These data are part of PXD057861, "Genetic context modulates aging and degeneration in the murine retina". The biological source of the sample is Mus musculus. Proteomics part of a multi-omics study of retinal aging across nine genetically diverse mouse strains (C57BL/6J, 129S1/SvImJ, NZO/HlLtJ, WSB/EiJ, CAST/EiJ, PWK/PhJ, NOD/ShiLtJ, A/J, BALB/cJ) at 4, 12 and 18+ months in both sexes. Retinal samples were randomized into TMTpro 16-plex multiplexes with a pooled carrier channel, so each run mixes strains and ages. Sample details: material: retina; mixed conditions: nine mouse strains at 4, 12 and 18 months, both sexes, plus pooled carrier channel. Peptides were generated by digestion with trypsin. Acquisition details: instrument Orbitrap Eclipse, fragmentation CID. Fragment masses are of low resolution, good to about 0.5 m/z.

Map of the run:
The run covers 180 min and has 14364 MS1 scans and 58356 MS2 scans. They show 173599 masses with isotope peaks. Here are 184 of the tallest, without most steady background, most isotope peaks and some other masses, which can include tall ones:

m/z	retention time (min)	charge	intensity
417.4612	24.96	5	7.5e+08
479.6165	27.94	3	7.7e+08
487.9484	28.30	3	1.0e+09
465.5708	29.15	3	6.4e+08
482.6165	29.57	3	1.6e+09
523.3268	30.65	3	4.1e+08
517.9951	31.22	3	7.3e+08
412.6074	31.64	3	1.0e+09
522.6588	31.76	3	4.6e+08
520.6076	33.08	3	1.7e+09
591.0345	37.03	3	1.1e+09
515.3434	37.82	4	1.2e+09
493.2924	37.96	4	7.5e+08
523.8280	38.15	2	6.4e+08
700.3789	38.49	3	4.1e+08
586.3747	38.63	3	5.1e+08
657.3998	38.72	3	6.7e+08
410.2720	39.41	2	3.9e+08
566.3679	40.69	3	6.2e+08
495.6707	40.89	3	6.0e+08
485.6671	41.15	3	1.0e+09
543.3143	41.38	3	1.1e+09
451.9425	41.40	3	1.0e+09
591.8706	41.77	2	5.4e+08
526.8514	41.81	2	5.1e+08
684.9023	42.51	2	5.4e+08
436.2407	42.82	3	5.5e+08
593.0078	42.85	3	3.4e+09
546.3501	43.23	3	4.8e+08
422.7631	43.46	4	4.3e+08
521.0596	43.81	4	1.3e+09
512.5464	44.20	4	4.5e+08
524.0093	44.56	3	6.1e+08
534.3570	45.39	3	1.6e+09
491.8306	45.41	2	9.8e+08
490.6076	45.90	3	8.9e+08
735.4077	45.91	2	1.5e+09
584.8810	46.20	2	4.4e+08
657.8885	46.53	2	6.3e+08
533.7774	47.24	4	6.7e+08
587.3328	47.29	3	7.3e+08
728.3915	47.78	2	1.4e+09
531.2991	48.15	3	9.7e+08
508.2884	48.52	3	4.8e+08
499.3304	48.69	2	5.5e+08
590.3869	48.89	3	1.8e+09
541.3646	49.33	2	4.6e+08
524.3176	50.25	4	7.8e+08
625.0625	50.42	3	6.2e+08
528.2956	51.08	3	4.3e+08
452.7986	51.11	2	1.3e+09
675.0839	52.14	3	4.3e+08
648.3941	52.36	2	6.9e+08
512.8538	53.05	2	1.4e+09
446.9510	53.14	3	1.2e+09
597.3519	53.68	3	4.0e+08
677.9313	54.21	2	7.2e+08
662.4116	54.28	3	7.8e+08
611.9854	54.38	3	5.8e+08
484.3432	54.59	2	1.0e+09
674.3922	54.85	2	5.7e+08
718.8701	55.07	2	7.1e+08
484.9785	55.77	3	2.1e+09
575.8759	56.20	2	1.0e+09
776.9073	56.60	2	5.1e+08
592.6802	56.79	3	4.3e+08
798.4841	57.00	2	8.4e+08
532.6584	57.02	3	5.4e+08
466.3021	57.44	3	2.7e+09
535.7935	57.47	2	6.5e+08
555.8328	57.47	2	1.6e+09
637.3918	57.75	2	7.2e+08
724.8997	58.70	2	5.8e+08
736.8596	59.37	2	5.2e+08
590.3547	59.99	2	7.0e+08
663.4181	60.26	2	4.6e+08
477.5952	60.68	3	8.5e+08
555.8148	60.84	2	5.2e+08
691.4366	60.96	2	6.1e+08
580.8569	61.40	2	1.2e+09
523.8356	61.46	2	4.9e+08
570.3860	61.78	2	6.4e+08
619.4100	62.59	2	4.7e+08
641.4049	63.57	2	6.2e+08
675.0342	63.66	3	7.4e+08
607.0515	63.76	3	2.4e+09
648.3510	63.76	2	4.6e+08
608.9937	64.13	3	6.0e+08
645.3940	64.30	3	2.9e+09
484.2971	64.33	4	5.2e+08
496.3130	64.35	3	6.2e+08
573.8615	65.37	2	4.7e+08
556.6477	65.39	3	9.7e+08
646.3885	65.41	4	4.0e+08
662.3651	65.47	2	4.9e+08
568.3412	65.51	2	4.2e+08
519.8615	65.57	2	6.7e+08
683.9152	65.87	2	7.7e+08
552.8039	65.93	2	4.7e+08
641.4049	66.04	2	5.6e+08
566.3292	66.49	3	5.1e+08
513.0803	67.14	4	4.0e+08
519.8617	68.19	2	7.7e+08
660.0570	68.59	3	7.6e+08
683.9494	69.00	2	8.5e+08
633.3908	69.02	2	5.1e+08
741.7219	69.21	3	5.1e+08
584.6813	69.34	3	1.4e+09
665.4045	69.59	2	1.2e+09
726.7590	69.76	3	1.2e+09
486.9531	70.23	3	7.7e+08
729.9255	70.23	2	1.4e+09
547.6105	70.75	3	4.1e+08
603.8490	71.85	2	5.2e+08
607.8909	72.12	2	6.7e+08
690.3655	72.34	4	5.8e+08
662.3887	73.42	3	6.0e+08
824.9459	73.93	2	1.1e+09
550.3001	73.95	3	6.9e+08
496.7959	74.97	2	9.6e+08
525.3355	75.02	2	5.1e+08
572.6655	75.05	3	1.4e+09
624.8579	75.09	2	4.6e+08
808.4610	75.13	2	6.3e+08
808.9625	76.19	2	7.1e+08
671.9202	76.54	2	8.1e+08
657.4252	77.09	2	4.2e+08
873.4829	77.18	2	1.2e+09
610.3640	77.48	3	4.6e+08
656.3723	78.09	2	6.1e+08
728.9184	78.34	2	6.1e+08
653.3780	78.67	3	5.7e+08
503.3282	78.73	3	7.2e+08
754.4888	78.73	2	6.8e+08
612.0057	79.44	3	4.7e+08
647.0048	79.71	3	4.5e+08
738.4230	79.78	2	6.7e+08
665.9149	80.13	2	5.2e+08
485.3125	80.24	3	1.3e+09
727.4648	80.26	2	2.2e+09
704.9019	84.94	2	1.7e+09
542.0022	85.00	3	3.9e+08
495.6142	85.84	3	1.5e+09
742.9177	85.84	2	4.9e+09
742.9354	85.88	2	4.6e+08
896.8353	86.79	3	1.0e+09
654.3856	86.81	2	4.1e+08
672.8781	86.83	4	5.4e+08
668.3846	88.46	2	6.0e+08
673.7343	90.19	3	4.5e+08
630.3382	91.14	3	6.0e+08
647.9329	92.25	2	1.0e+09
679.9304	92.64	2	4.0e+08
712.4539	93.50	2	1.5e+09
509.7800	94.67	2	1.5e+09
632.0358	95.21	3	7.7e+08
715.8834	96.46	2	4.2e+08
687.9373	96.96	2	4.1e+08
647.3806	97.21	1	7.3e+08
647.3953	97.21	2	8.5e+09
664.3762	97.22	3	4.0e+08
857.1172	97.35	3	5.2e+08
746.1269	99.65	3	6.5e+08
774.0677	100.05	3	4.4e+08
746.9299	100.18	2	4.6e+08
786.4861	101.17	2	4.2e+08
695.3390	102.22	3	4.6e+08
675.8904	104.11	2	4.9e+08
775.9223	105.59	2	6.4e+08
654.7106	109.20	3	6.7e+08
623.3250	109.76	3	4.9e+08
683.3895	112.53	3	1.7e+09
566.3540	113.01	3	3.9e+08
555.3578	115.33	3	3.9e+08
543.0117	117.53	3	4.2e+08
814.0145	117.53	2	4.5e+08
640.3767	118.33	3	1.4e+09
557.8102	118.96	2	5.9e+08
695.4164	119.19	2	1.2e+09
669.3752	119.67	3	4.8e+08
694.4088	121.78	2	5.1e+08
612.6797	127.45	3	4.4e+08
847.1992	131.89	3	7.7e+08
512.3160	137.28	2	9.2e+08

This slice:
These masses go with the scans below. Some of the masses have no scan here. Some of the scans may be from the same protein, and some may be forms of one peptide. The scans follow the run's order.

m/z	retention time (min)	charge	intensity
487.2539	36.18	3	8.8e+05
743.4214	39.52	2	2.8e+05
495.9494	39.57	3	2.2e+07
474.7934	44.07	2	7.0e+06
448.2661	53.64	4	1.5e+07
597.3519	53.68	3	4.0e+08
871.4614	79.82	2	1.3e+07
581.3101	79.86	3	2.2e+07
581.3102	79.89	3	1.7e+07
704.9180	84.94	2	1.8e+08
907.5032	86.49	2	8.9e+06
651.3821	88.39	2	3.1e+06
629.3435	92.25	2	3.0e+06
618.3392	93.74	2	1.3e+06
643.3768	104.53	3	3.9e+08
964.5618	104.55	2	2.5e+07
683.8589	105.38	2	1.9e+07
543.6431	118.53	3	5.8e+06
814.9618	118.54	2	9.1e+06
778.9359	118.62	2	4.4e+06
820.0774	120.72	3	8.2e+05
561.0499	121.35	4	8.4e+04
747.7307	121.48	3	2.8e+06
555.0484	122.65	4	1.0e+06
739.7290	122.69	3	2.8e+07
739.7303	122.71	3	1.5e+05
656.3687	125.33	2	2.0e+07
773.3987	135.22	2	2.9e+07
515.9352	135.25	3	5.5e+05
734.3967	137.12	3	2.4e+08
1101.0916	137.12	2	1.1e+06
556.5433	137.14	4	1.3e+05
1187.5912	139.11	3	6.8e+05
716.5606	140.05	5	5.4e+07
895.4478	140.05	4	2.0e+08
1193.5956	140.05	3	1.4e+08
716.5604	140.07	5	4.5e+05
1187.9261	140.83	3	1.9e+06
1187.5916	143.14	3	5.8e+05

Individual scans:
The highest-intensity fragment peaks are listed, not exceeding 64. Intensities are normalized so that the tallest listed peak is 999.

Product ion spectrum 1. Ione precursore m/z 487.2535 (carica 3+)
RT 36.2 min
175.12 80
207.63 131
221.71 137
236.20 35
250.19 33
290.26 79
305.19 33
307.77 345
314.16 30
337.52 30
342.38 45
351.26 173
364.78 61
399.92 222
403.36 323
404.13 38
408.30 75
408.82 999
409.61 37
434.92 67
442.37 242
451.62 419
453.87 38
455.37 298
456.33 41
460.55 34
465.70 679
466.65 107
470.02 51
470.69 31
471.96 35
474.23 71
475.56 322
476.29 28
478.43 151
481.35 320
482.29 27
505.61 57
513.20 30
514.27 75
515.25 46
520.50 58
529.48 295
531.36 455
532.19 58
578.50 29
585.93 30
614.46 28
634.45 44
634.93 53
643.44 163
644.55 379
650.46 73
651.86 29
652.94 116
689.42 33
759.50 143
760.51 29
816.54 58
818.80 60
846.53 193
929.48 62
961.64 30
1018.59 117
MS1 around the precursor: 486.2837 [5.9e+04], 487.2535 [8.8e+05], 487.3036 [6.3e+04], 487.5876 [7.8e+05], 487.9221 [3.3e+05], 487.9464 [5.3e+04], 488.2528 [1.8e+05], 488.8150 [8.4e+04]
Top candidate: [TMTpro]-HGDSDLQLDR
Assignment confidence: 0.99
From: Tubulin beta-5 chain (Tubb5, P99024)
Explained peaks: 175.12 y_1, 290.26 y_2, 403.36 y_3, 531.36 y_4, 644.55 y_5, 759.50 y_6, 846.53 y_7, 961.64 y_8, 1018.59 y_9, 442.37 b_1, 221.71 b_1 2+, 250.19 b_2 2+, 614.46 b_3, 307.77 b_3 2+, 351.26 b_4 2+, 816.54 b_5, 408.82 b_5 2+, 929.48 b_6, 465.70 b_6 2+, 529.48 b_7 2+, 585.93 b_8 2+, 643.44 b_9 2+, 399.92 b_5-H2O 2+, 532.19 y_4 M+1, 760.51 y_6 M+1

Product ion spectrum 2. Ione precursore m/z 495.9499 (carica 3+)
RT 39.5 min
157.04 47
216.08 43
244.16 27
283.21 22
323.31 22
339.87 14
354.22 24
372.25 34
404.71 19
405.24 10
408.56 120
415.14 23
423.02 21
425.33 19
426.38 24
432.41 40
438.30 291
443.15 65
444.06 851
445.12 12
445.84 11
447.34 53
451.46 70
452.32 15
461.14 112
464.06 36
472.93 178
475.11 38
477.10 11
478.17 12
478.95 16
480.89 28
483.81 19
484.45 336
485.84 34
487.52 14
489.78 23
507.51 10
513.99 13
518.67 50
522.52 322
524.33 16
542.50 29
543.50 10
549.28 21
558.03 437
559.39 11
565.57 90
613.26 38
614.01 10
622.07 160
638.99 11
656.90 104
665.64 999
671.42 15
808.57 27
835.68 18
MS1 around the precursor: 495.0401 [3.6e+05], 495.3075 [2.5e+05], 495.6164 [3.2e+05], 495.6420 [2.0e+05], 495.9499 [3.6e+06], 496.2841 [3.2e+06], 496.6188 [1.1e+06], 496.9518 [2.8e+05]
Top candidate: GVSQAVEHINK[TMTpro]
Assignment confidence: 0.99
From: Alpha-enolase (Eno1, P17182)
Explained peaks: 451.46 y_1, 565.57 y_2, 408.56 y_4 2+, 472.93 y_5 2+, 522.52 y_6 2+, 558.03 y_7 2+, 622.07 y_8 2+, 665.64 y_9 2+, 444.06 y_9 3+, 157.04 b_2, 244.16 b_3, 372.25 b_4, 443.15 b_5, 542.50 b_6, 808.57 b_8, 461.14 b_9 2+, 354.22 b_4-H2O, 452.32 y_1 M+1, 543.50 b_6 M+1

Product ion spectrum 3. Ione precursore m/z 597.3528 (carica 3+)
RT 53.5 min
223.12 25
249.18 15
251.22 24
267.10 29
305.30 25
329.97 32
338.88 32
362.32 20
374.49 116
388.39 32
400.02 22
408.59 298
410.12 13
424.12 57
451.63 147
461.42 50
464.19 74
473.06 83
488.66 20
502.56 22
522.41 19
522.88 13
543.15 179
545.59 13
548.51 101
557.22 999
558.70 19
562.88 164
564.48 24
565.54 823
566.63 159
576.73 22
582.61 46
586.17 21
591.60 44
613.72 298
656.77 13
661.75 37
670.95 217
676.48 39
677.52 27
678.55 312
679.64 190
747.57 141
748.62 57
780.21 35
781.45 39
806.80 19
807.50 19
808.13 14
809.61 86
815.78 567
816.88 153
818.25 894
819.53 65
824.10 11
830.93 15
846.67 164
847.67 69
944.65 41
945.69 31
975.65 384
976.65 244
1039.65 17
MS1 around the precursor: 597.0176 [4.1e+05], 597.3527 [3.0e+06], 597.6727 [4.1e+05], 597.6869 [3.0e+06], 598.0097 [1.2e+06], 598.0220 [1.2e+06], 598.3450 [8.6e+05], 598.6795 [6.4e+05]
Compared with scan 2, the neutral mass is about 304.21 Da heavier. Shared peaks include that scan's y_1, y_2, y_4 2+ and y_5 2+. Moved by the same mass: that scan's b_2 to 461.42, b_3 to 548.51, b_4 to 676.48, b_5 to 747.57, b_6 to 846.67.
Top candidate: [TMTpro]-GVSQAVEHINK[TMTpro]
Assignment confidence: 0.99
From: Alpha-enolase (Eno1, P17182)
Explained peaks: 451.63 y_1, 565.54 y_2, 678.55 y_3, 815.78 y_4, 408.59 y_4 2+, 944.65 y_5, 473.06 y_5 2+, 362.32 b_1, 461.42 b_2, 548.51 b_3, 676.48 b_4, 747.57 b_5, 374.49 b_5 2+, 846.67 b_6, 424.12 b_6 2+, 975.65 b_7, 488.66 b_7 2+, 557.22 b_8 2+, 613.72 b_9 2+, 566.63 y_2 M+1, 748.62 b_5 M+1, 816.88 y_4 M+1, 847.67 b_6 M+1, 945.69 y_5 M+1, 976.65 b_7 M+1

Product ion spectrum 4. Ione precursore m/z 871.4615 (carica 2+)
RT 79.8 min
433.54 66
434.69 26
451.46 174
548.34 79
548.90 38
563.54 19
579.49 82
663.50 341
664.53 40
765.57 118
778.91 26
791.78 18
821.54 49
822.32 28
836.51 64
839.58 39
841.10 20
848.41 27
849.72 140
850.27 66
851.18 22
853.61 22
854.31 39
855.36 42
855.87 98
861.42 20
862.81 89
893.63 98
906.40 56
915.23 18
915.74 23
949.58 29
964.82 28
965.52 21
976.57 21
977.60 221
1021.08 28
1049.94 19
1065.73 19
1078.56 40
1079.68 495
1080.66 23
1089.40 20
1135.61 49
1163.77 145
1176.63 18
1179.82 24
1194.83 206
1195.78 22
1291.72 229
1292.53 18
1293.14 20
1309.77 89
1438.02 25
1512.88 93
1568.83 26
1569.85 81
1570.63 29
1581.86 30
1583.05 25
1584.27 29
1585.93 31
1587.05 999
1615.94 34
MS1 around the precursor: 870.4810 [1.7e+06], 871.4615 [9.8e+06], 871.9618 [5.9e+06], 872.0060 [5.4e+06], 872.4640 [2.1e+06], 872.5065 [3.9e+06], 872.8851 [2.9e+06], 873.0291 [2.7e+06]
Top candidate: [TMTpro]-QDDWGAWQK[TMTpro]
Assignment confidence: 0.99
From: Alpha-enolase (Eno1, P17182)
Explained peaks: 451.46 y_1, 579.49 y_2, 765.57 y_3, 836.51 y_4, 893.63 y_5, 1079.68 y_6, 1194.83 y_7, 1309.77 y_8, 548.34 b_2, 663.50 b_3, 849.72 b_4, 906.40 b_5, 977.60 b_6, 1163.77 b_7, 1291.72 b_8, 1176.63 y_7-H2O, 821.54 a_4, 949.58 a_6, 1135.61 a_7, 862.81 p-H2O 2+, 664.53 b_3 M+1, 1080.66 y_6 M+1, 1195.78 y_7 M+1, 1292.53 b_8 M+1

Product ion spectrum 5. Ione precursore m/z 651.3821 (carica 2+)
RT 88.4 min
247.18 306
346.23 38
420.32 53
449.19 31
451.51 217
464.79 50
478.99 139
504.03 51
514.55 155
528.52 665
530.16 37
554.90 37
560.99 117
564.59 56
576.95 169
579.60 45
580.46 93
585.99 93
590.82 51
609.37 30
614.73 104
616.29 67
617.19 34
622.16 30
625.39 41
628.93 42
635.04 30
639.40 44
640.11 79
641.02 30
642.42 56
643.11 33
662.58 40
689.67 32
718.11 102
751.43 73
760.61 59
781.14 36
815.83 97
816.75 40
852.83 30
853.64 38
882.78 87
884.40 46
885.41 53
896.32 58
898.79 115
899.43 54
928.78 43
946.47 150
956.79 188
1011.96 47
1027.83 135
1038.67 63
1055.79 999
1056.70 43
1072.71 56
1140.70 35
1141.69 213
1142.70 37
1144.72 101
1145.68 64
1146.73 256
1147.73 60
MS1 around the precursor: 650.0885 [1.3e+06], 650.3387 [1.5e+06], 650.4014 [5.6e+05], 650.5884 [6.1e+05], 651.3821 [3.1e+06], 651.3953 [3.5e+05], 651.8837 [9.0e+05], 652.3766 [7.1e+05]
Top candidate: none found

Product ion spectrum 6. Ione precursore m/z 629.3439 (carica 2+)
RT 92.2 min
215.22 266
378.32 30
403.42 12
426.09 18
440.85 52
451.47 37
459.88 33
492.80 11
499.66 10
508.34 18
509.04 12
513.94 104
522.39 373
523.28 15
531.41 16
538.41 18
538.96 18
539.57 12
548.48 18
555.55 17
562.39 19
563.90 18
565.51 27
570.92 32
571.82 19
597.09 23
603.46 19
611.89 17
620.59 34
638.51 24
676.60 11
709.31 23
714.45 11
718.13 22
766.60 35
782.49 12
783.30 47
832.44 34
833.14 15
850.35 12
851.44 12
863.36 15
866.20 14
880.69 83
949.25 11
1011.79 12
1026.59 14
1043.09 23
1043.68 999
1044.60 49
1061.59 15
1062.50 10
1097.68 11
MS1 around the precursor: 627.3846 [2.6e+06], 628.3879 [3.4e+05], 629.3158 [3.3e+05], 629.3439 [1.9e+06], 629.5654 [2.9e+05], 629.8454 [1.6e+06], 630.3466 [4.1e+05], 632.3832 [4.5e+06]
Top candidate: [TMTpro]-SFVQNYPV
Assignment confidence: 0.99
From: Alpha-enolase (Eno1, P17182)
Explained peaks: 215.22 y_2, 378.32 y_3, 638.51 b_3, 766.60 b_4, 880.69 b_5, 1043.68 b_6, 1044.60 b_6 M+1

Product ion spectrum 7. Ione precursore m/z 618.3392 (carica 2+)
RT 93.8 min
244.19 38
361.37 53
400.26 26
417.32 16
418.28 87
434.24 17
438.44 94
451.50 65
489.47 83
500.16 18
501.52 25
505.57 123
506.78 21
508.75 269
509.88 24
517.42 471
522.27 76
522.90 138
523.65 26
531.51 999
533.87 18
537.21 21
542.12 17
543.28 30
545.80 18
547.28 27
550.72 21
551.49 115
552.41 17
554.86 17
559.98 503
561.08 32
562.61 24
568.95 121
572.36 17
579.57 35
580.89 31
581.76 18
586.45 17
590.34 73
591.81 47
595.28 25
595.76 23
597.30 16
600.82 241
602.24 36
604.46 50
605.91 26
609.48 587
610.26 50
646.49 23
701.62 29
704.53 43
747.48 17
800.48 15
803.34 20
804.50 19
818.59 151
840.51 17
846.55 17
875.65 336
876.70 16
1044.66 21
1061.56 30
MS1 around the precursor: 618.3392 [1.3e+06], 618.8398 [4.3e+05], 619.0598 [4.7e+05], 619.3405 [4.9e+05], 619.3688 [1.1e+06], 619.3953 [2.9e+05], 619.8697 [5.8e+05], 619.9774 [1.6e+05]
Top candidate: [TMTpro]-LAQSNGWGV
Assignment confidence: 0.99
From: Alpha-enolase (Eno1, P17182) (or a close relative)
Explained peaks: 361.37 y_3, 418.28 y_4, 489.47 b_2, 704.53 b_4, 875.65 b_6, 1061.56 b_7, 1044.66 b_7-NH3, 818.59 b_5 or y_8, 609.48 p-H2O 2+, 876.70 b_6 M+1

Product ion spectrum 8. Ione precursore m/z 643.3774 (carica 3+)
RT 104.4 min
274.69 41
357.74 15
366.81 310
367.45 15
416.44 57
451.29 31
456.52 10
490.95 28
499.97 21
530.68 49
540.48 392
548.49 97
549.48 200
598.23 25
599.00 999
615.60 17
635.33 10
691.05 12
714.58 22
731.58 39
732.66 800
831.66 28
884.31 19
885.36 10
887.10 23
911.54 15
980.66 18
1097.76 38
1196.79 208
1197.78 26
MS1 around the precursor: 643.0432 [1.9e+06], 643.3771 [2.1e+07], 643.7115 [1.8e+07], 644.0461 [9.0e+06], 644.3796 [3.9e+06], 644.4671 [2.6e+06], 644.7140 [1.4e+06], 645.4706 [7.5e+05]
Top candidate: [TMTpro]-IMNTFSVVPSPK[TMTpro]
Assignment confidence: 0.99
From: Tubulin beta-5 chain (Tubb5, P99024) (or a close relative)
Explained peaks: 451.29 y_1, 548.49 y_2, 732.66 y_4, 366.81 y_4 2+, 831.66 y_5, 416.44 y_5 2+, 549.48 b_2, 499.97 b_6 2+, 1097.76 b_7, 1196.79 b_8, 599.00 b_8 2+, 714.58 y_4-H2O, 490.95 b_6-H2O 2+, 540.48 b_7-H2O 2+, 1197.78 b_8 M+1

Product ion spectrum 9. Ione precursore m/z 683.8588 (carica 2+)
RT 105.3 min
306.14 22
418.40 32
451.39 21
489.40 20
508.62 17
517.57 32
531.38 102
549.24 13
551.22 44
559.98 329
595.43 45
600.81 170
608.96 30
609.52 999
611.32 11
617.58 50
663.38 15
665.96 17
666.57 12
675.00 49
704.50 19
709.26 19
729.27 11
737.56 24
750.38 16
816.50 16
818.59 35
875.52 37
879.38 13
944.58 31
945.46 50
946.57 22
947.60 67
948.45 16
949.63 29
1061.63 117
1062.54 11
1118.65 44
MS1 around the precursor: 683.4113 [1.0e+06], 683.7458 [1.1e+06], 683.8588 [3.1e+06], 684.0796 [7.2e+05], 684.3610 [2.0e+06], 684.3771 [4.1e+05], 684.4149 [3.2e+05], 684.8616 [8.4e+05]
Against scan 7, this peptide measures about 131.04 Da heavier. The peaks in common include that scan's b_2, b_4, b_6 and b_7.
Top candidate: [TMTpro]-LAQSNGWGVM
Assignment confidence: 0.99
From: Alpha-enolase (Eno1, P17182) (or a close relative)
Explained peaks: 306.14 y_3, 418.40 b_1, 489.40 b_2, 617.58 b_3, 704.50 b_4, 818.59 b_5, 875.52 b_6, 1061.63 b_7, 1118.65 b_8, 531.38 y_5-H2O or b_7 2+, 675.00 p-H2O 2+, 1062.54 b_7 M+1

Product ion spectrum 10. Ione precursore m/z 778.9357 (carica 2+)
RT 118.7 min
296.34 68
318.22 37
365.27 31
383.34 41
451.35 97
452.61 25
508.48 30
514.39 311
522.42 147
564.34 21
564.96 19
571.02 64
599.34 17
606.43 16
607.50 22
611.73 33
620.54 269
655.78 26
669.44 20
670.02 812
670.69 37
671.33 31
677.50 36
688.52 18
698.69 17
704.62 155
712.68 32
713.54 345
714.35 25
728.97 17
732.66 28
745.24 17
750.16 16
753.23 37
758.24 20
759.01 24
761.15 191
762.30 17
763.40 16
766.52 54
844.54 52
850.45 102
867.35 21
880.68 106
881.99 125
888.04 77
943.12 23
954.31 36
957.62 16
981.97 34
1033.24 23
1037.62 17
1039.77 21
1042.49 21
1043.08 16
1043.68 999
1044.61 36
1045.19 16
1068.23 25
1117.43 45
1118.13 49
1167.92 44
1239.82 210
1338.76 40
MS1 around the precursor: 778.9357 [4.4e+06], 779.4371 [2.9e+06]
Compared with scan 6, the neutral mass is about 299.18 Da heavier. The peaks in common include that scan's b_4, b_5 and b_6. Moved by the same mass: scan 6's y_2 to 514.39 (y_5 here), y_3 to 677.50 (y_6 here).
Top candidate: [TMTpro]-SFVQNYPVVSI
Assignment confidence: 0.99
From: Alpha-enolase (Eno1, P17182)
Explained peaks: 318.22 y_3, 514.39 y_5, 677.50 y_6, 766.52 b_4, 880.68 b_5, 1043.68 b_6, 1239.82 b_8, 1338.76 b_9, 620.54 b_3-H2O, 1044.61 b_6 M+1

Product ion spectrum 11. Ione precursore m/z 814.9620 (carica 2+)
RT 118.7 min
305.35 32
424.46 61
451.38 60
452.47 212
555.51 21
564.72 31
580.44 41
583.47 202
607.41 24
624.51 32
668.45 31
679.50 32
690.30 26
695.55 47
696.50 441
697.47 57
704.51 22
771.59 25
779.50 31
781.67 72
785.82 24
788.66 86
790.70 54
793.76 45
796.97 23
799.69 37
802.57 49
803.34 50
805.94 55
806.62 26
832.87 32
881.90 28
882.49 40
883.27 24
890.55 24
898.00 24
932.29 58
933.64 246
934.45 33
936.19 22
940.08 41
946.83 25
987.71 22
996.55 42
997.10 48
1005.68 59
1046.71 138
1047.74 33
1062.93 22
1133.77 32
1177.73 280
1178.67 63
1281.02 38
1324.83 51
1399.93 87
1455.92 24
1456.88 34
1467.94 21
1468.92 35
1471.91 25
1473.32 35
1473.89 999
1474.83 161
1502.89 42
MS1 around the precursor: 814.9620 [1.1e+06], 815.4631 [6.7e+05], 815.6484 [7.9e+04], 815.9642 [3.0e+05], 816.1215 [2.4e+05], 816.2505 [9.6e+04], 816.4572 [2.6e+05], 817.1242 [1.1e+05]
Top candidate: [TMTpro]-FMILPVGASSFR
Assignment confidence: 0.99
From: Alpha-enolase (Eno1, P17182)
Explained peaks: 624.51 y_6, 933.64 y_9, 1046.71 y_10, 1177.73 y_11, 452.47 b_1, 583.47 b_2, 696.50 b_3, 1005.68 b_6, 1133.77 b_8, 305.35 y_2-NH3, 607.41 y_6-NH3, 802.57 y_8-H2O, 987.71 b_6-H2O, 424.46 a_1, 555.51 a_2, 668.45 a_3, 781.67 a_4, 697.47 b_3 M+1, 934.45 y_9 M+1, 1047.74 y_10 M+1, 1178.67 y_11 M+1

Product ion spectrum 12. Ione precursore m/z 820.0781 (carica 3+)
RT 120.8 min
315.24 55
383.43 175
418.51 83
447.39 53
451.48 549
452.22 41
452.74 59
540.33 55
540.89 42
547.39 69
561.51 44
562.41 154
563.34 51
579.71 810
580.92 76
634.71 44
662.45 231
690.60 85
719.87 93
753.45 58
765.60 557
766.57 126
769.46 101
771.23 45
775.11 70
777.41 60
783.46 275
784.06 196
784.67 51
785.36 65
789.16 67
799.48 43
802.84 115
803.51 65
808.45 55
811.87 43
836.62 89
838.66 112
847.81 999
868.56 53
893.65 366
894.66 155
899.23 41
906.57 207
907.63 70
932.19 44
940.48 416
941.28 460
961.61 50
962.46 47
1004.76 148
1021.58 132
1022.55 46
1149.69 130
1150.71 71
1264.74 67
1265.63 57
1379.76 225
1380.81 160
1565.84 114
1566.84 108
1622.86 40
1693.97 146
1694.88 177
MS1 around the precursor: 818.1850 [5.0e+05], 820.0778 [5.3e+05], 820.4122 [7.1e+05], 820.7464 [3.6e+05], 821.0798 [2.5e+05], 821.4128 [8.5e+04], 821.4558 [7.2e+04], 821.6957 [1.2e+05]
Against scan 4, this peptide measures about 716.30 Da heavier. Shared peaks include that scan's y_1, y_2, y_3, y_4 and y_5. Moved by the same mass: scan 4's b_2 to 1264.74 (b_8 here), b_3 to 1379.76 (b_9 here), b_4 to 1565.84 (b_10 here), b_5 to 1622.86 (b_11 here), b_6 to 1693.97 (b_12 here).
Top candidate: [TMTpro]-IEDPFDQDDWGAWQK[TMTpro]
Assignment confidence: 0.99
From: Alpha-enolase (Eno1, P17182)
Explained peaks: 451.48 y_1, 579.71 y_2, 765.60 y_3, 383.43 y_3 2+, 836.62 y_4, 893.65 y_5, 447.39 y_5 2+, 540.33 y_6 2+, 899.23 y_12 2+, 418.51 b_1, 547.39 b_2, 662.45 b_3, 906.57 b_5, 1149.69 b_7, 1264.74 b_8, 1379.76 b_9, 690.60 b_9 2+, 1565.84 b_10, 783.46 b_10 2+, 1622.86 b_11, 1693.97 b_12, 847.81 b_12 2+, 940.48 b_13 2+, 1004.76 b_14 2+, 561.51 y_2-H2O, 562.41 y_2-NH3, 838.66 b_12-H2O 2+, 563.34 y_2-NH3 M+1, 766.57 y_3 M+1, 894.66 y_5 M+1, 907.63 b_5 M+1, 1150.71 b_7 M+1, 1265.63 b_8 M+1, 1380.81 b_9 M+1, 1566.84 b_10 M+1, 1694.88 b_12 M+1

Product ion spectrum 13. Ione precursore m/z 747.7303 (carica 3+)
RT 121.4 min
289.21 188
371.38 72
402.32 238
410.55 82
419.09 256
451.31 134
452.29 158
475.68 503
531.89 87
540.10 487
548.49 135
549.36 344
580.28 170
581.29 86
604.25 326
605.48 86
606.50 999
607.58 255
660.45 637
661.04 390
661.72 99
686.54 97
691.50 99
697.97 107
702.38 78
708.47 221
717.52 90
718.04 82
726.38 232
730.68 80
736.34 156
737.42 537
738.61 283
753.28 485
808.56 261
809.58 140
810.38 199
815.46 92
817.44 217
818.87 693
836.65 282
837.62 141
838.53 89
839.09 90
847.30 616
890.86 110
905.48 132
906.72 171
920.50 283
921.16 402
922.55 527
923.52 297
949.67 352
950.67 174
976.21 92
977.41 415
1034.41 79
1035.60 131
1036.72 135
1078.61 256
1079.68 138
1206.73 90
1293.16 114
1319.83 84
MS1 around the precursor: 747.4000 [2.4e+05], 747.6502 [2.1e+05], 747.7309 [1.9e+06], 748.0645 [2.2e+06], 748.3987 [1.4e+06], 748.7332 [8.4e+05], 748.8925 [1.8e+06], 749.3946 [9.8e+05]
Top candidate: [TMTpro]-FQQQLEQLNAMGFLNR
Assignment confidence: 0.99
From: Ubiquilin-2 (Ubqln2, Q9QZM0)
Explained peaks: 289.21 y_2, 402.32 y_3, 549.36 y_4, 606.50 y_5, 737.42 y_6, 922.55 y_8, 1035.60 y_9, 452.29 b_1, 580.28 b_2, 708.47 b_3, 836.65 b_4, 949.67 b_5, 1078.61 b_6, 540.10 b_6 2+, 1206.73 b_7, 1319.83 b_8, 660.45 b_8 2+, 717.52 b_9 2+, 753.28 b_10 2+, 818.87 b_11 2+, 847.30 b_12 2+, 920.50 b_13 2+, 977.41 b_14 2+, 1034.41 b_15 2+, 905.48 y_8-NH3, 691.50 b_3-NH3, 808.56 y_7 or a_4, 581.29 b_2 M+1, 607.58 y_5 M+1, 738.61 y_6 M+1, 837.62 b_4 M+1, 923.52 y_8 M+1, 950.67 b_5 M+1, 1079.68 b_6 M+1

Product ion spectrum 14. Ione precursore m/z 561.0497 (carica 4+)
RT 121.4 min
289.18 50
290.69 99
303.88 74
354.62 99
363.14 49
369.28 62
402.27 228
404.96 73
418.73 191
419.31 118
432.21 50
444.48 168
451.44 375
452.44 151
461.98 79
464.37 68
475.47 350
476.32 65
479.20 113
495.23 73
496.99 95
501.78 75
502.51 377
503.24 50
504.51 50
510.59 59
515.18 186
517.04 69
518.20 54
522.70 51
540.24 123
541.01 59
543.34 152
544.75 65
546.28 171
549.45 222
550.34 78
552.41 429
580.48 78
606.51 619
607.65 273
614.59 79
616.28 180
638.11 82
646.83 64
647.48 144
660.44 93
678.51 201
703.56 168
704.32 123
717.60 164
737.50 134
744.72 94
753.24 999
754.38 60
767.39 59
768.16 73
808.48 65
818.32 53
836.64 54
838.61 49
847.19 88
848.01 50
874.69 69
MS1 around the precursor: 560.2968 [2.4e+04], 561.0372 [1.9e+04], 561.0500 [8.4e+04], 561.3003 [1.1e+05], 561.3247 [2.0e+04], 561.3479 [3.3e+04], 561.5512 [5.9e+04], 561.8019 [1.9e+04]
Same neutral mass as scan 13, in a different charge state and at about the same time. The peaks in common include scan 13's b_9 2+, b_10 2+, b_12 2+, y_2, y_3, y_4, y_5 and y_6.
Top candidate: [TMTpro]-FQQQLEQLNAMGFLNR
Assignment confidence: 0.99
From: Ubiquilin-2 (Ubqln2, Q9QZM0)
Explained peaks: 289.18 y_2, 402.27 y_3, 549.45 y_4, 606.51 y_5, 737.50 y_6, 808.48 y_7, 461.98 y_8 2+, 703.56 y_12 2+, 580.48 b_2, 836.64 b_4, 475.47 b_5 2+, 660.44 b_8 2+, 717.60 b_9 2+, 753.24 b_10 2+, 847.19 b_12 2+, 638.11 y_11-H2O 2+, 552.41 a_2, 550.34 y_4 M+1, 607.65 y_5 M+1

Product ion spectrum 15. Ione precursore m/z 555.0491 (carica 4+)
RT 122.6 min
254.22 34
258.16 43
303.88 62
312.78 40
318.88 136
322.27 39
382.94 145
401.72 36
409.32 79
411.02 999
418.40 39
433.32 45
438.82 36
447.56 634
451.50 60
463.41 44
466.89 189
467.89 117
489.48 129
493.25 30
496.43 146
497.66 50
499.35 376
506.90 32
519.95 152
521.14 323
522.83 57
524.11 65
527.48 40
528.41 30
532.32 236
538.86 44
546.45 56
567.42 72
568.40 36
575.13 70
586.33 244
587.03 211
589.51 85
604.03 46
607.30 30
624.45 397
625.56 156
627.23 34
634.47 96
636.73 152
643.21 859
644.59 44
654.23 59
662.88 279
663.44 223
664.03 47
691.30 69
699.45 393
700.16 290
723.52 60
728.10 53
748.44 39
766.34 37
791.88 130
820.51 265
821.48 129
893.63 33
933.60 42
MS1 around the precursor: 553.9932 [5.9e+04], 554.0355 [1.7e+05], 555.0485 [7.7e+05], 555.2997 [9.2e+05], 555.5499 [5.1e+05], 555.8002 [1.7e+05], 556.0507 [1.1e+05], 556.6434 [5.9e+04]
Top candidate: [TMTpro]-LAM[Oxidation]QEFMILPVGASSFR
Assignment confidence: 0.98
From: Alpha-enolase (Eno1, P17182)
Explained peaks: 322.27 y_2, 409.32 y_3, 496.43 y_4, 567.42 y_5, 624.45 y_6, 312.78 y_6 2+, 723.52 y_7, 820.51 y_8, 411.02 y_8 2+, 933.60 y_9, 524.11 y_10 2+, 589.51 y_11 2+, 662.88 y_12 2+, 791.88 y_14 2+, 418.40 b_1, 489.48 b_2, 318.88 b_3 2+, 382.94 b_4 2+, 893.63 b_5, 447.56 b_5 2+, 521.14 b_6 2+, 643.21 b_8 2+, 699.45 b_9 2+, 625.56 y_6 M+1, 821.48 y_8 M+1

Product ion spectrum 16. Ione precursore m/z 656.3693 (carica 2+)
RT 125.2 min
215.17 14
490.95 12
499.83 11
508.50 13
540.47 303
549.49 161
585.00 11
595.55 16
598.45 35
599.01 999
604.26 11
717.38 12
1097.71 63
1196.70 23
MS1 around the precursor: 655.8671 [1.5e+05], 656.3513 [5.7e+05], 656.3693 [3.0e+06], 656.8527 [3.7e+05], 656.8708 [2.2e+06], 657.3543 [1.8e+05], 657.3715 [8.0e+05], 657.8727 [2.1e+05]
Relative to scan 8, this peptide measures about 616.39 Da lighter. Recurring here: scan 8's b_2, b_7 and b_8. Moved by the same mass: scan 8's y_5 to 215.17 (y_2 here).
Top candidate: [TMTpro]-IMNTFSVVP
Assignment confidence: 0.90
From: Tubulin beta-5 chain (Tubb5, P99024) (or a close relative)
Explained peaks: 215.17 y_2, 549.49 b_2, 1097.71 b_7, 1196.70 b_8

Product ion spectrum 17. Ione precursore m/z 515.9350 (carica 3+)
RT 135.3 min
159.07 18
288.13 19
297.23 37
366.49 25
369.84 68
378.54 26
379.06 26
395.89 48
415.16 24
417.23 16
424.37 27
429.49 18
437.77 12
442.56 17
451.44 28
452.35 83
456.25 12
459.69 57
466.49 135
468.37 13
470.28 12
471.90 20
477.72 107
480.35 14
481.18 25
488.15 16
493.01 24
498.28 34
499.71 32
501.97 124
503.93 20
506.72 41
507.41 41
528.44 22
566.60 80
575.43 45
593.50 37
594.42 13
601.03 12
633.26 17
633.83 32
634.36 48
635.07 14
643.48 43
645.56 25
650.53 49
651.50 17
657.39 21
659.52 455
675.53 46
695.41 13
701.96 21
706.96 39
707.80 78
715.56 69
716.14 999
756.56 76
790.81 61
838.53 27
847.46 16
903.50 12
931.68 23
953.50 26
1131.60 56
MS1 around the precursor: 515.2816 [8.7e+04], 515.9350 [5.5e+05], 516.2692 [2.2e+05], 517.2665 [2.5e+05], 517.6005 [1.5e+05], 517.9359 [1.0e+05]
Top candidate: [TMTpro]-NSSYFVEWIP
Assignment confidence: 0.85
From: Tubulin beta-5 chain (Tubb5, P99024) (or a close relative)
Explained peaks: 643.48 y_5, 953.50 y_7, 593.50 b_3, 756.56 b_4, 452.35 b_5 2+, 501.97 b_6 2+, 1131.60 b_7, 566.60 b_7 2+, 659.52 b_8 2+, 716.14 b_9 2+, 575.43 b_3-H2O, 493.01 b_6-H2O 2+, 650.53 b_8-H2O 2+, 594.42 b_3 M+1

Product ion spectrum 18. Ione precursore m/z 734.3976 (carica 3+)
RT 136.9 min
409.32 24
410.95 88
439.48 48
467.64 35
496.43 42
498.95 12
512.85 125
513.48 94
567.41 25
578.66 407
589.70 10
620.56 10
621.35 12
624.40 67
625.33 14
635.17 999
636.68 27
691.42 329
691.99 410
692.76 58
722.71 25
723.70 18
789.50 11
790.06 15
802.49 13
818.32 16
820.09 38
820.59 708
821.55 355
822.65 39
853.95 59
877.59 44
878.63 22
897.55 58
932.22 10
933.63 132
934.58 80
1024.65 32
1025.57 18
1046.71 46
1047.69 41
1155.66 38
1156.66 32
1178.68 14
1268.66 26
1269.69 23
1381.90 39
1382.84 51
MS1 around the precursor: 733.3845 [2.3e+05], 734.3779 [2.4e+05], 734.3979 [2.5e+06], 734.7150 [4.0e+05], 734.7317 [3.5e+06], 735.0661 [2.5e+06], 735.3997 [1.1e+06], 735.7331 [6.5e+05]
Compared with scan 15, this peptide measures about 16.00 Da lighter. Recurring here: scan 15's y_3, y_4, y_5, y_6, y_8, y_8 2+ and y_9. Shifted by that mass, divided by the ion's charge: that scan's b_5 to 877.59, b_6 2+ to 512.85, b_8 2+ to 635.17, b_9 2+ to 691.42.
Top candidate: [TMTpro]-LAMQEFMILPVGASSFR
Assignment confidence: 0.99
From: Alpha-enolase (Eno1, P17182)
Explained peaks: 409.32 y_3, 496.43 y_4, 567.41 y_5, 624.40 y_6, 820.59 y_8, 410.95 y_8 2+, 933.63 y_9, 467.64 y_9 2+, 1046.71 y_10, 877.59 b_5, 1024.65 b_6, 512.85 b_6 2+, 1155.66 b_7, 578.66 b_7 2+, 1268.66 b_8, 635.17 b_8 2+, 1381.90 b_9, 691.42 b_9 2+, 625.33 y_6 M+1, 821.55 y_8 M+1, 878.63 b_5 M+1, 934.58 y_9 M+1, 1025.57 b_6 M+1, 1156.66 b_7 M+1, 1269.69 b_8 M+1

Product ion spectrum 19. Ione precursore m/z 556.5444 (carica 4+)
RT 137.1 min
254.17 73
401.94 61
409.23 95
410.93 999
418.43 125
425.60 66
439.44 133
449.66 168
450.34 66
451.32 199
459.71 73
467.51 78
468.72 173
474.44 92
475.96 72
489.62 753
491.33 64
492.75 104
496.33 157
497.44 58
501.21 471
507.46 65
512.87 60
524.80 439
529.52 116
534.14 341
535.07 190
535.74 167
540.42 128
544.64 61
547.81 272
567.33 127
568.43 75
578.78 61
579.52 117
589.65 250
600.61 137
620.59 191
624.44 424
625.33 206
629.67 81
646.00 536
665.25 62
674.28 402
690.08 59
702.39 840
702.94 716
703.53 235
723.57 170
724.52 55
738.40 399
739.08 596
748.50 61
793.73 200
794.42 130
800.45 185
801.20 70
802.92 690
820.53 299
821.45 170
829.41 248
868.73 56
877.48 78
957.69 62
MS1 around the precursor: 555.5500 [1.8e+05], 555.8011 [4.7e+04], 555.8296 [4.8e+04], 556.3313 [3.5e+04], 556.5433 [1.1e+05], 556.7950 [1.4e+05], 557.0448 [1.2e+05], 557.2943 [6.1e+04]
Top candidate: unidentified

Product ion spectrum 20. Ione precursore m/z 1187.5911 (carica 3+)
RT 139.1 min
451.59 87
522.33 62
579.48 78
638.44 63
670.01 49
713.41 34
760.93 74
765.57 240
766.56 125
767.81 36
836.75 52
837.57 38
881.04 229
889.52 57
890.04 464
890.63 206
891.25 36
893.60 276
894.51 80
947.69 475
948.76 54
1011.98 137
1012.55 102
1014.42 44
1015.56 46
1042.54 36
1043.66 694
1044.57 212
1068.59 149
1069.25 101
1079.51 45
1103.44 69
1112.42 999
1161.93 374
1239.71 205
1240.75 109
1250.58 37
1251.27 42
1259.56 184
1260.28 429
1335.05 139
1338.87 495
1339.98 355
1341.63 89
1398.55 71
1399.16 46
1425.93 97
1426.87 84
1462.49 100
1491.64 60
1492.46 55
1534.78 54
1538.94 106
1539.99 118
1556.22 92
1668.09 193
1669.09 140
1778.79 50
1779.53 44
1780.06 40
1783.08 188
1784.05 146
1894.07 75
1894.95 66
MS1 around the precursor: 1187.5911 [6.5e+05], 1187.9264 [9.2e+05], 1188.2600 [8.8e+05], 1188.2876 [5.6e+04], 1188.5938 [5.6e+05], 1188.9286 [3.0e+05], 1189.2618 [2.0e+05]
Top candidate: [TMTpro]-SFVQNYPVVSIEDPFD[Dehydrated]QDDWGAWQK[TMTpro]
Assignment confidence: 0.30
Runners-up: [TMTpro]-SFVQNYPVVSIEDPFDQD[Dehydrated]DWGAWQK[TMTpro], probability 0.30; [TMTpro]-SFVQNYPVVSIEDPFDQDD[Dehydrated]WGAWQK[TMTpro], probability 0.30
The doubt is over which residue is modified.
From: Alpha-enolase (Eno1, P17182)
Explained peaks, taking the likeliest candidate: 451.59 y_1, 579.48 y_2, 765.57 y_3, 836.75 y_4, 893.60 y_5, 1534.78 y_10, 890.04 y_12 2+, 1894.07 y_13, 947.69 y_13 2+, 1011.98 y_14 2+, 1068.59 y_15 2+, 1112.42 y_16 2+, 1161.93 y_17 2+, 1259.56 y_19 2+, 1341.63 y_20 2+, 1462.49 y_22 2+, 638.44 b_3, 1043.66 b_6, 1239.71 b_8, 1338.87 b_9, 670.01 b_9 2+, 1425.93 b_10, 1538.94 b_11, 1668.09 b_12, 1783.08 b_13, 1014.42 b_15 2+, 1335.05 b_20 2+, 1556.22 b_24 2+, 881.04 y_12-H2O 2+, 1015.56 a_6, 894.51 y_5 M+1, 1044.57 b_6 M+1, 1240.75 b_8 M+1, 1339.98 b_9 M+1, 1426.87 b_10 M+1, 1539.99 b_11 M+1, 1669.09 b_12 M+1, 1784.05 b_13 M+1, 1894.95 y_13 M+1

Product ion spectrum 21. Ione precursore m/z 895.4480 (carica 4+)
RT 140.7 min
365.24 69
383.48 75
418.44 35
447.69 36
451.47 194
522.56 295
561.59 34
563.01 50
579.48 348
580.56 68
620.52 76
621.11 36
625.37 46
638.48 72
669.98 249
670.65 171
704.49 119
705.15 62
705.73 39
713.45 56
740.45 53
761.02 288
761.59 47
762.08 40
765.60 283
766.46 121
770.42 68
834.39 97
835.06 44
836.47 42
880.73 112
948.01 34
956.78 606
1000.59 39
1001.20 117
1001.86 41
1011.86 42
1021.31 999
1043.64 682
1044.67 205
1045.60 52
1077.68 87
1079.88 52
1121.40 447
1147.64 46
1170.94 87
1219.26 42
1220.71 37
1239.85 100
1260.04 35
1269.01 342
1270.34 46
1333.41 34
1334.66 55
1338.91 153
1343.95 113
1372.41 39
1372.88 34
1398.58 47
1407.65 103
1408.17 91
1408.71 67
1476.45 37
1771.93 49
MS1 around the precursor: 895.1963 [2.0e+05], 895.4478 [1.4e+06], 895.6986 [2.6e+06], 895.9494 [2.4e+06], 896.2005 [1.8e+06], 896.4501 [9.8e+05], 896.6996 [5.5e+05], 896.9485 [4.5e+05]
Compared with scan 12, the neutral mass is about 1120.55 Da heavier. Shared peaks include that scan's y_1, y_2, y_3 and y_3 2+. Moved by the same mass, divided by the ion's charge: scan 12's b_10 2+ to 1343.95 (b_20 2+ here).
Top candidate: [TMTpro]-SFVQNYPVVSIEDPFDQDDWGAWQK[TMTpro]
Assignment confidence: 0.99
From: Alpha-enolase (Eno1, P17182)
Explained peaks: 451.47 y_1, 579.48 y_2, 765.60 y_3, 383.48 y_3 2+, 956.78 y_13 2+, 1021.31 y_14 2+, 1077.68 y_15 2+, 1121.40 y_16 2+, 1170.94 y_17 2+, 1269.01 y_19 2+, 638.48 b_3, 880.73 b_5, 1043.64 b_6, 522.56 b_6 2+, 1239.85 b_8, 1338.91 b_9, 669.98 b_9 2+, 834.39 b_12 2+, 1343.95 b_20 2+, 1372.41 b_21 2+, 561.59 y_2-H2O, 1407.65 y_21 2+ or b_22 2+, 580.56 y_2 M+1, 766.46 y_3 M+1, 1044.67 b_6 M+1

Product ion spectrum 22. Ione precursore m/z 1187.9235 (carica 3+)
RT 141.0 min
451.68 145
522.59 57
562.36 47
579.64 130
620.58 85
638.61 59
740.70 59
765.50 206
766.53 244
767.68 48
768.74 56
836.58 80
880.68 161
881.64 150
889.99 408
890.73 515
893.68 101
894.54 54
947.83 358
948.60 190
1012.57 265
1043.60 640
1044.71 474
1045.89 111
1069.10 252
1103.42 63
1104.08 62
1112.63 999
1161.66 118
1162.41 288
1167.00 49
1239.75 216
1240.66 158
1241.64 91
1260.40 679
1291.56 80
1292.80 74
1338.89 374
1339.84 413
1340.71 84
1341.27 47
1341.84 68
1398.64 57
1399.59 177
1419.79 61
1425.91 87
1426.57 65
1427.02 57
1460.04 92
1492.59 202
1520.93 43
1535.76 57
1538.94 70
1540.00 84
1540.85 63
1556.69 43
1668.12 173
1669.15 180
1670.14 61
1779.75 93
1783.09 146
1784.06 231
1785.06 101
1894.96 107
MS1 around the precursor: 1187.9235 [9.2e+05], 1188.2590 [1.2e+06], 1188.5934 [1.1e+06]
Against scan 21, the neutral mass is about 17.01 Da lighter. Shared peaks include scan 21's b_3, b_5, b_6, b_8, b_9, y_1, y_2 and y_3. Moved by the same mass, divided by the ion's charge: scan 21's y_13 2+ to 947.83, y_14 2+ to 1012.57, y_15 2+ to 1069.10, y_16 2+ to 1112.63, y_17 2+ to 1162.41.
Top candidate: [TMTpro]-SFVQNYPVVSIEDPFDQ[Ammonia-loss]DDWGAWQK[TMTpro]
Assignment confidence: 0.65
From: Alpha-enolase (Eno1, P17182), if the peptide is right
Explained peaks: 451.68 y_1, 579.64 y_2, 765.50 y_3, 836.58 y_4, 893.68 y_5, 1535.76 y_10, 768.74 y_10 2+, 1779.75 y_12, 890.73 y_12 2+, 1894.96 y_13, 947.83 y_13 2+, 1012.57 y_14 2+, 1069.10 y_15 2+, 1112.63 y_16 2+, 1162.41 y_17 2+, 1260.40 y_19 2+, 1398.64 y_21 2+, 638.61 b_3, 766.53 b_4, 880.68 b_5, 1043.60 b_6, 1239.75 b_8, 1338.89 b_9, 1425.91 b_10, 1538.94 b_11, 1668.12 b_12, 1783.09 b_13, 1399.59 b_22 2+, 1492.59 b_23 2+, 1556.69 b_24 2+, 562.36 y_2-NH3, 1520.93 b_11-H2O, 620.58 b_3-H2O or b_8 2+, 767.68 b_4 M+1, 894.54 y_5 M+1, 1044.71 b_6 M+1, 1240.66 b_8 M+1, 1669.15 b_12 M+1

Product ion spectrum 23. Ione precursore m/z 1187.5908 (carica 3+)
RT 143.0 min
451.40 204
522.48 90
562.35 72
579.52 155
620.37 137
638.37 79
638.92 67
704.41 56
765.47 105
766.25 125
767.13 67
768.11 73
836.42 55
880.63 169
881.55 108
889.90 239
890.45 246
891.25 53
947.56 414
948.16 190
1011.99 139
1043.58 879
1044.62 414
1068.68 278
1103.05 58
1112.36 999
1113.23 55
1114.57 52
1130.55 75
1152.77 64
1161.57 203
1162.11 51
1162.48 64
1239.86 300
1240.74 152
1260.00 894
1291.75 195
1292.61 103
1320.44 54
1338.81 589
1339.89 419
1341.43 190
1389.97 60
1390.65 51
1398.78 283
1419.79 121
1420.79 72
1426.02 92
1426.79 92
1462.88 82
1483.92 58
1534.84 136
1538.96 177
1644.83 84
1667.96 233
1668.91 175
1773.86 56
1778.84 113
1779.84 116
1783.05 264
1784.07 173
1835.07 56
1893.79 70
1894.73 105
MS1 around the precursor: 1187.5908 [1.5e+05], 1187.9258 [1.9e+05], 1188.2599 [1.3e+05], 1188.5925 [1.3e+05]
Top candidate: [TMTpro]-SFVQNYPVVSIEDPFDQDD[Dehydrated]WGAWQK[TMTpro]
Assignment confidence: 0.40
Runners-up: [TMTpro]-SFVQNYPVVSIEDPFDQD[Dehydrated]DWGAWQK[TMTpro], probability 0.40; [TMTpro]-SFVQNYPVVSIEDPFD[Dehydrated]QDDWGAWQK[TMTpro], probability 0.10
The doubt is over which residue is modified.
From: Alpha-enolase (Eno1, P17182)
Explained peaks, taking the likeliest candidate: 451.40 y_1, 579.52 y_2, 765.47 y_3, 1291.75 y_8, 1419.79 y_9, 1534.84 y_10, 768.11 y_10 2+, 1778.84 y_12, 889.90 y_12 2+, 947.56 y_13 2+, 1011.99 y_14 2+, 1068.68 y_15 2+, 1112.36 y_16 2+, 1161.57 y_17 2+, 1260.00 y_19 2+, 1341.43 y_20 2+, 638.37 b_3, 880.63 b_5, 1043.58 b_6, 1239.86 b_8, 1338.81 b_9, 1426.02 b_10, 1538.96 b_11, 1667.96 b_12, 1783.05 b_13, 562.35 y_2-NH3, 1103.05 y_16-H2O 2+, 1152.77 y_17-H2O 2+, 881.55 b_5 M+1, 1044.62 b_6 M+1, 1240.74 b_8 M+1, 1292.61 y_8 M+1, 1339.89 b_9 M+1, 1420.79 y_9 M+1, 1668.91 b_12 M+1, 1779.84 y_12 M+1, 1784.07 b_13 M+1

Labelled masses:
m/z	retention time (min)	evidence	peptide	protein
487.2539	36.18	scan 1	[TMTpro]-HGDSDLQLDR	Tubb5
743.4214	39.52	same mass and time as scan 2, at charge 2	GVSQAVEHINK[TMTpro]	Eno1
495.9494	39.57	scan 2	GVSQAVEHINK[TMTpro]	Eno1
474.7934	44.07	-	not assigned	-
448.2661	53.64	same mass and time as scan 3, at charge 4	[TMTpro]-GVSQAVEHINK[TMTpro]	Eno1
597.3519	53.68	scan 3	[TMTpro]-GVSQAVEHINK[TMTpro]	Eno1
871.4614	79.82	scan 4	[TMTpro]-QDDWGAWQK[TMTpro]	Eno1
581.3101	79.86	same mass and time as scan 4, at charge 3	[TMTpro]-QDDWGAWQK[TMTpro]	Eno1
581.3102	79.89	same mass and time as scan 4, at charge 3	[TMTpro]-QDDWGAWQK[TMTpro]	Eno1
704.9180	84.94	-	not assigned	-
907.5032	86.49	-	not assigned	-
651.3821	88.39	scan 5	not assigned	-
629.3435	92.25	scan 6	[TMTpro]-SFVQNYPV	Eno1
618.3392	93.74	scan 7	[TMTpro]-LAQSNGWGV	Eno1 (or a close relative)
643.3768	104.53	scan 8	[TMTpro]-IMNTFSVVPSPK[TMTpro]	Tubb5 (or a close relative)
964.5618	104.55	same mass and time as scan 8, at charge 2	[TMTpro]-IMNTFSVVPSPK[TMTpro]	Tubb5 (or a close relative)
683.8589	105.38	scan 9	[TMTpro]-LAQSNGWGVM	Eno1 (or a close relative)
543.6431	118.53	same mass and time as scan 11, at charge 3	[TMTpro]-FMILPVGASSFR	Eno1
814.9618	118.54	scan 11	[TMTpro]-FMILPVGASSFR	Eno1
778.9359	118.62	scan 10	[TMTpro]-SFVQNYPVVSI	Eno1
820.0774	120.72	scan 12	[TMTpro]-IEDPFDQDDWGAWQK[TMTpro]	Eno1
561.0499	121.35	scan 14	[TMTpro]-FQQQLEQLNAMGFLNR	Ubqln2
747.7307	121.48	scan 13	[TMTpro]-FQQQLEQLNAMGFLNR	Ubqln2
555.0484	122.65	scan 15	[TMTpro]-LAM[Oxidation]QEFMILPVGASSFR	Eno1
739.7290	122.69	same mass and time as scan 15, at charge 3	[TMTpro]-LAM[Oxidation]QEFMILPVGASSFR	Eno1
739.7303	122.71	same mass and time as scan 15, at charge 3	[TMTpro]-LAM[Oxidation]QEFMILPVGASSFR	Eno1
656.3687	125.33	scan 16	[TMTpro]-IMNTFSVVP	Tubb5 (or a close relative)
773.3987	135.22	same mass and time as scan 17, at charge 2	[TMTpro]-NSSYFVEWIP	Tubb5 (or a close relative)
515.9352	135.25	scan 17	[TMTpro]-NSSYFVEWIP	Tubb5 (or a close relative)
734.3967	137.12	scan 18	[TMTpro]-LAMQEFMILPVGASSFR	Eno1
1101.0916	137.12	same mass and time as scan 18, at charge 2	[TMTpro]-LAMQEFMILPVGASSFR	Eno1
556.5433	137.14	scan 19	not assigned	-
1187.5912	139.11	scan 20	[TMTpro]-SFVQNYPVVSIEDPFD[Dehydrated]QDDWGAWQK[TMTpro] (site uncertain)	Eno1
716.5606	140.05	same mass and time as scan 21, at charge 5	[TMTpro]-SFVQNYPVVSIEDPFDQDDWGAWQK[TMTpro]	Eno1
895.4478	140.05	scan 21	[TMTpro]-SFVQNYPVVSIEDPFDQDDWGAWQK[TMTpro]	Eno1
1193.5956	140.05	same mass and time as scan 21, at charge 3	[TMTpro]-SFVQNYPVVSIEDPFDQDDWGAWQK[TMTpro]	Eno1
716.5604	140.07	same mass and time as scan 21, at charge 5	[TMTpro]-SFVQNYPVVSIEDPFDQDDWGAWQK[TMTpro]	Eno1
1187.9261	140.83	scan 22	[TMTpro]-SFVQNYPVVSIEDPFDQ[Ammonia-loss]DDWGAWQK[TMTpro] (uncertain)	Eno1, if the peptide is right
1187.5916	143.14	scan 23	[TMTpro]-SFVQNYPVVSIEDPFDQDD[Dehydrated]WGAWQK[TMTpro] (site uncertain)	Eno1

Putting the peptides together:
- Scans 1, 8, 16 and 17: 4 peptides of Tubulin beta-5 chain (Tubb5, P99024). These scans cover residues 37-46, 163-174 and 337-346 of its 444 residues. 3 of the peptides could also come from a close relative.
- Scans 2, 3, 4, 6, 7, 9, 10, 11, 12, 15, 18, 20, 21 and 23: 10 peptides of Alpha-enolase (Eno1, P17182). These scans cover residues 61-71, 163-179, 282-306 and 359-368 of its 434 residues. 2 of the peptides could also come from a close relative. Scan 22 may belong here too.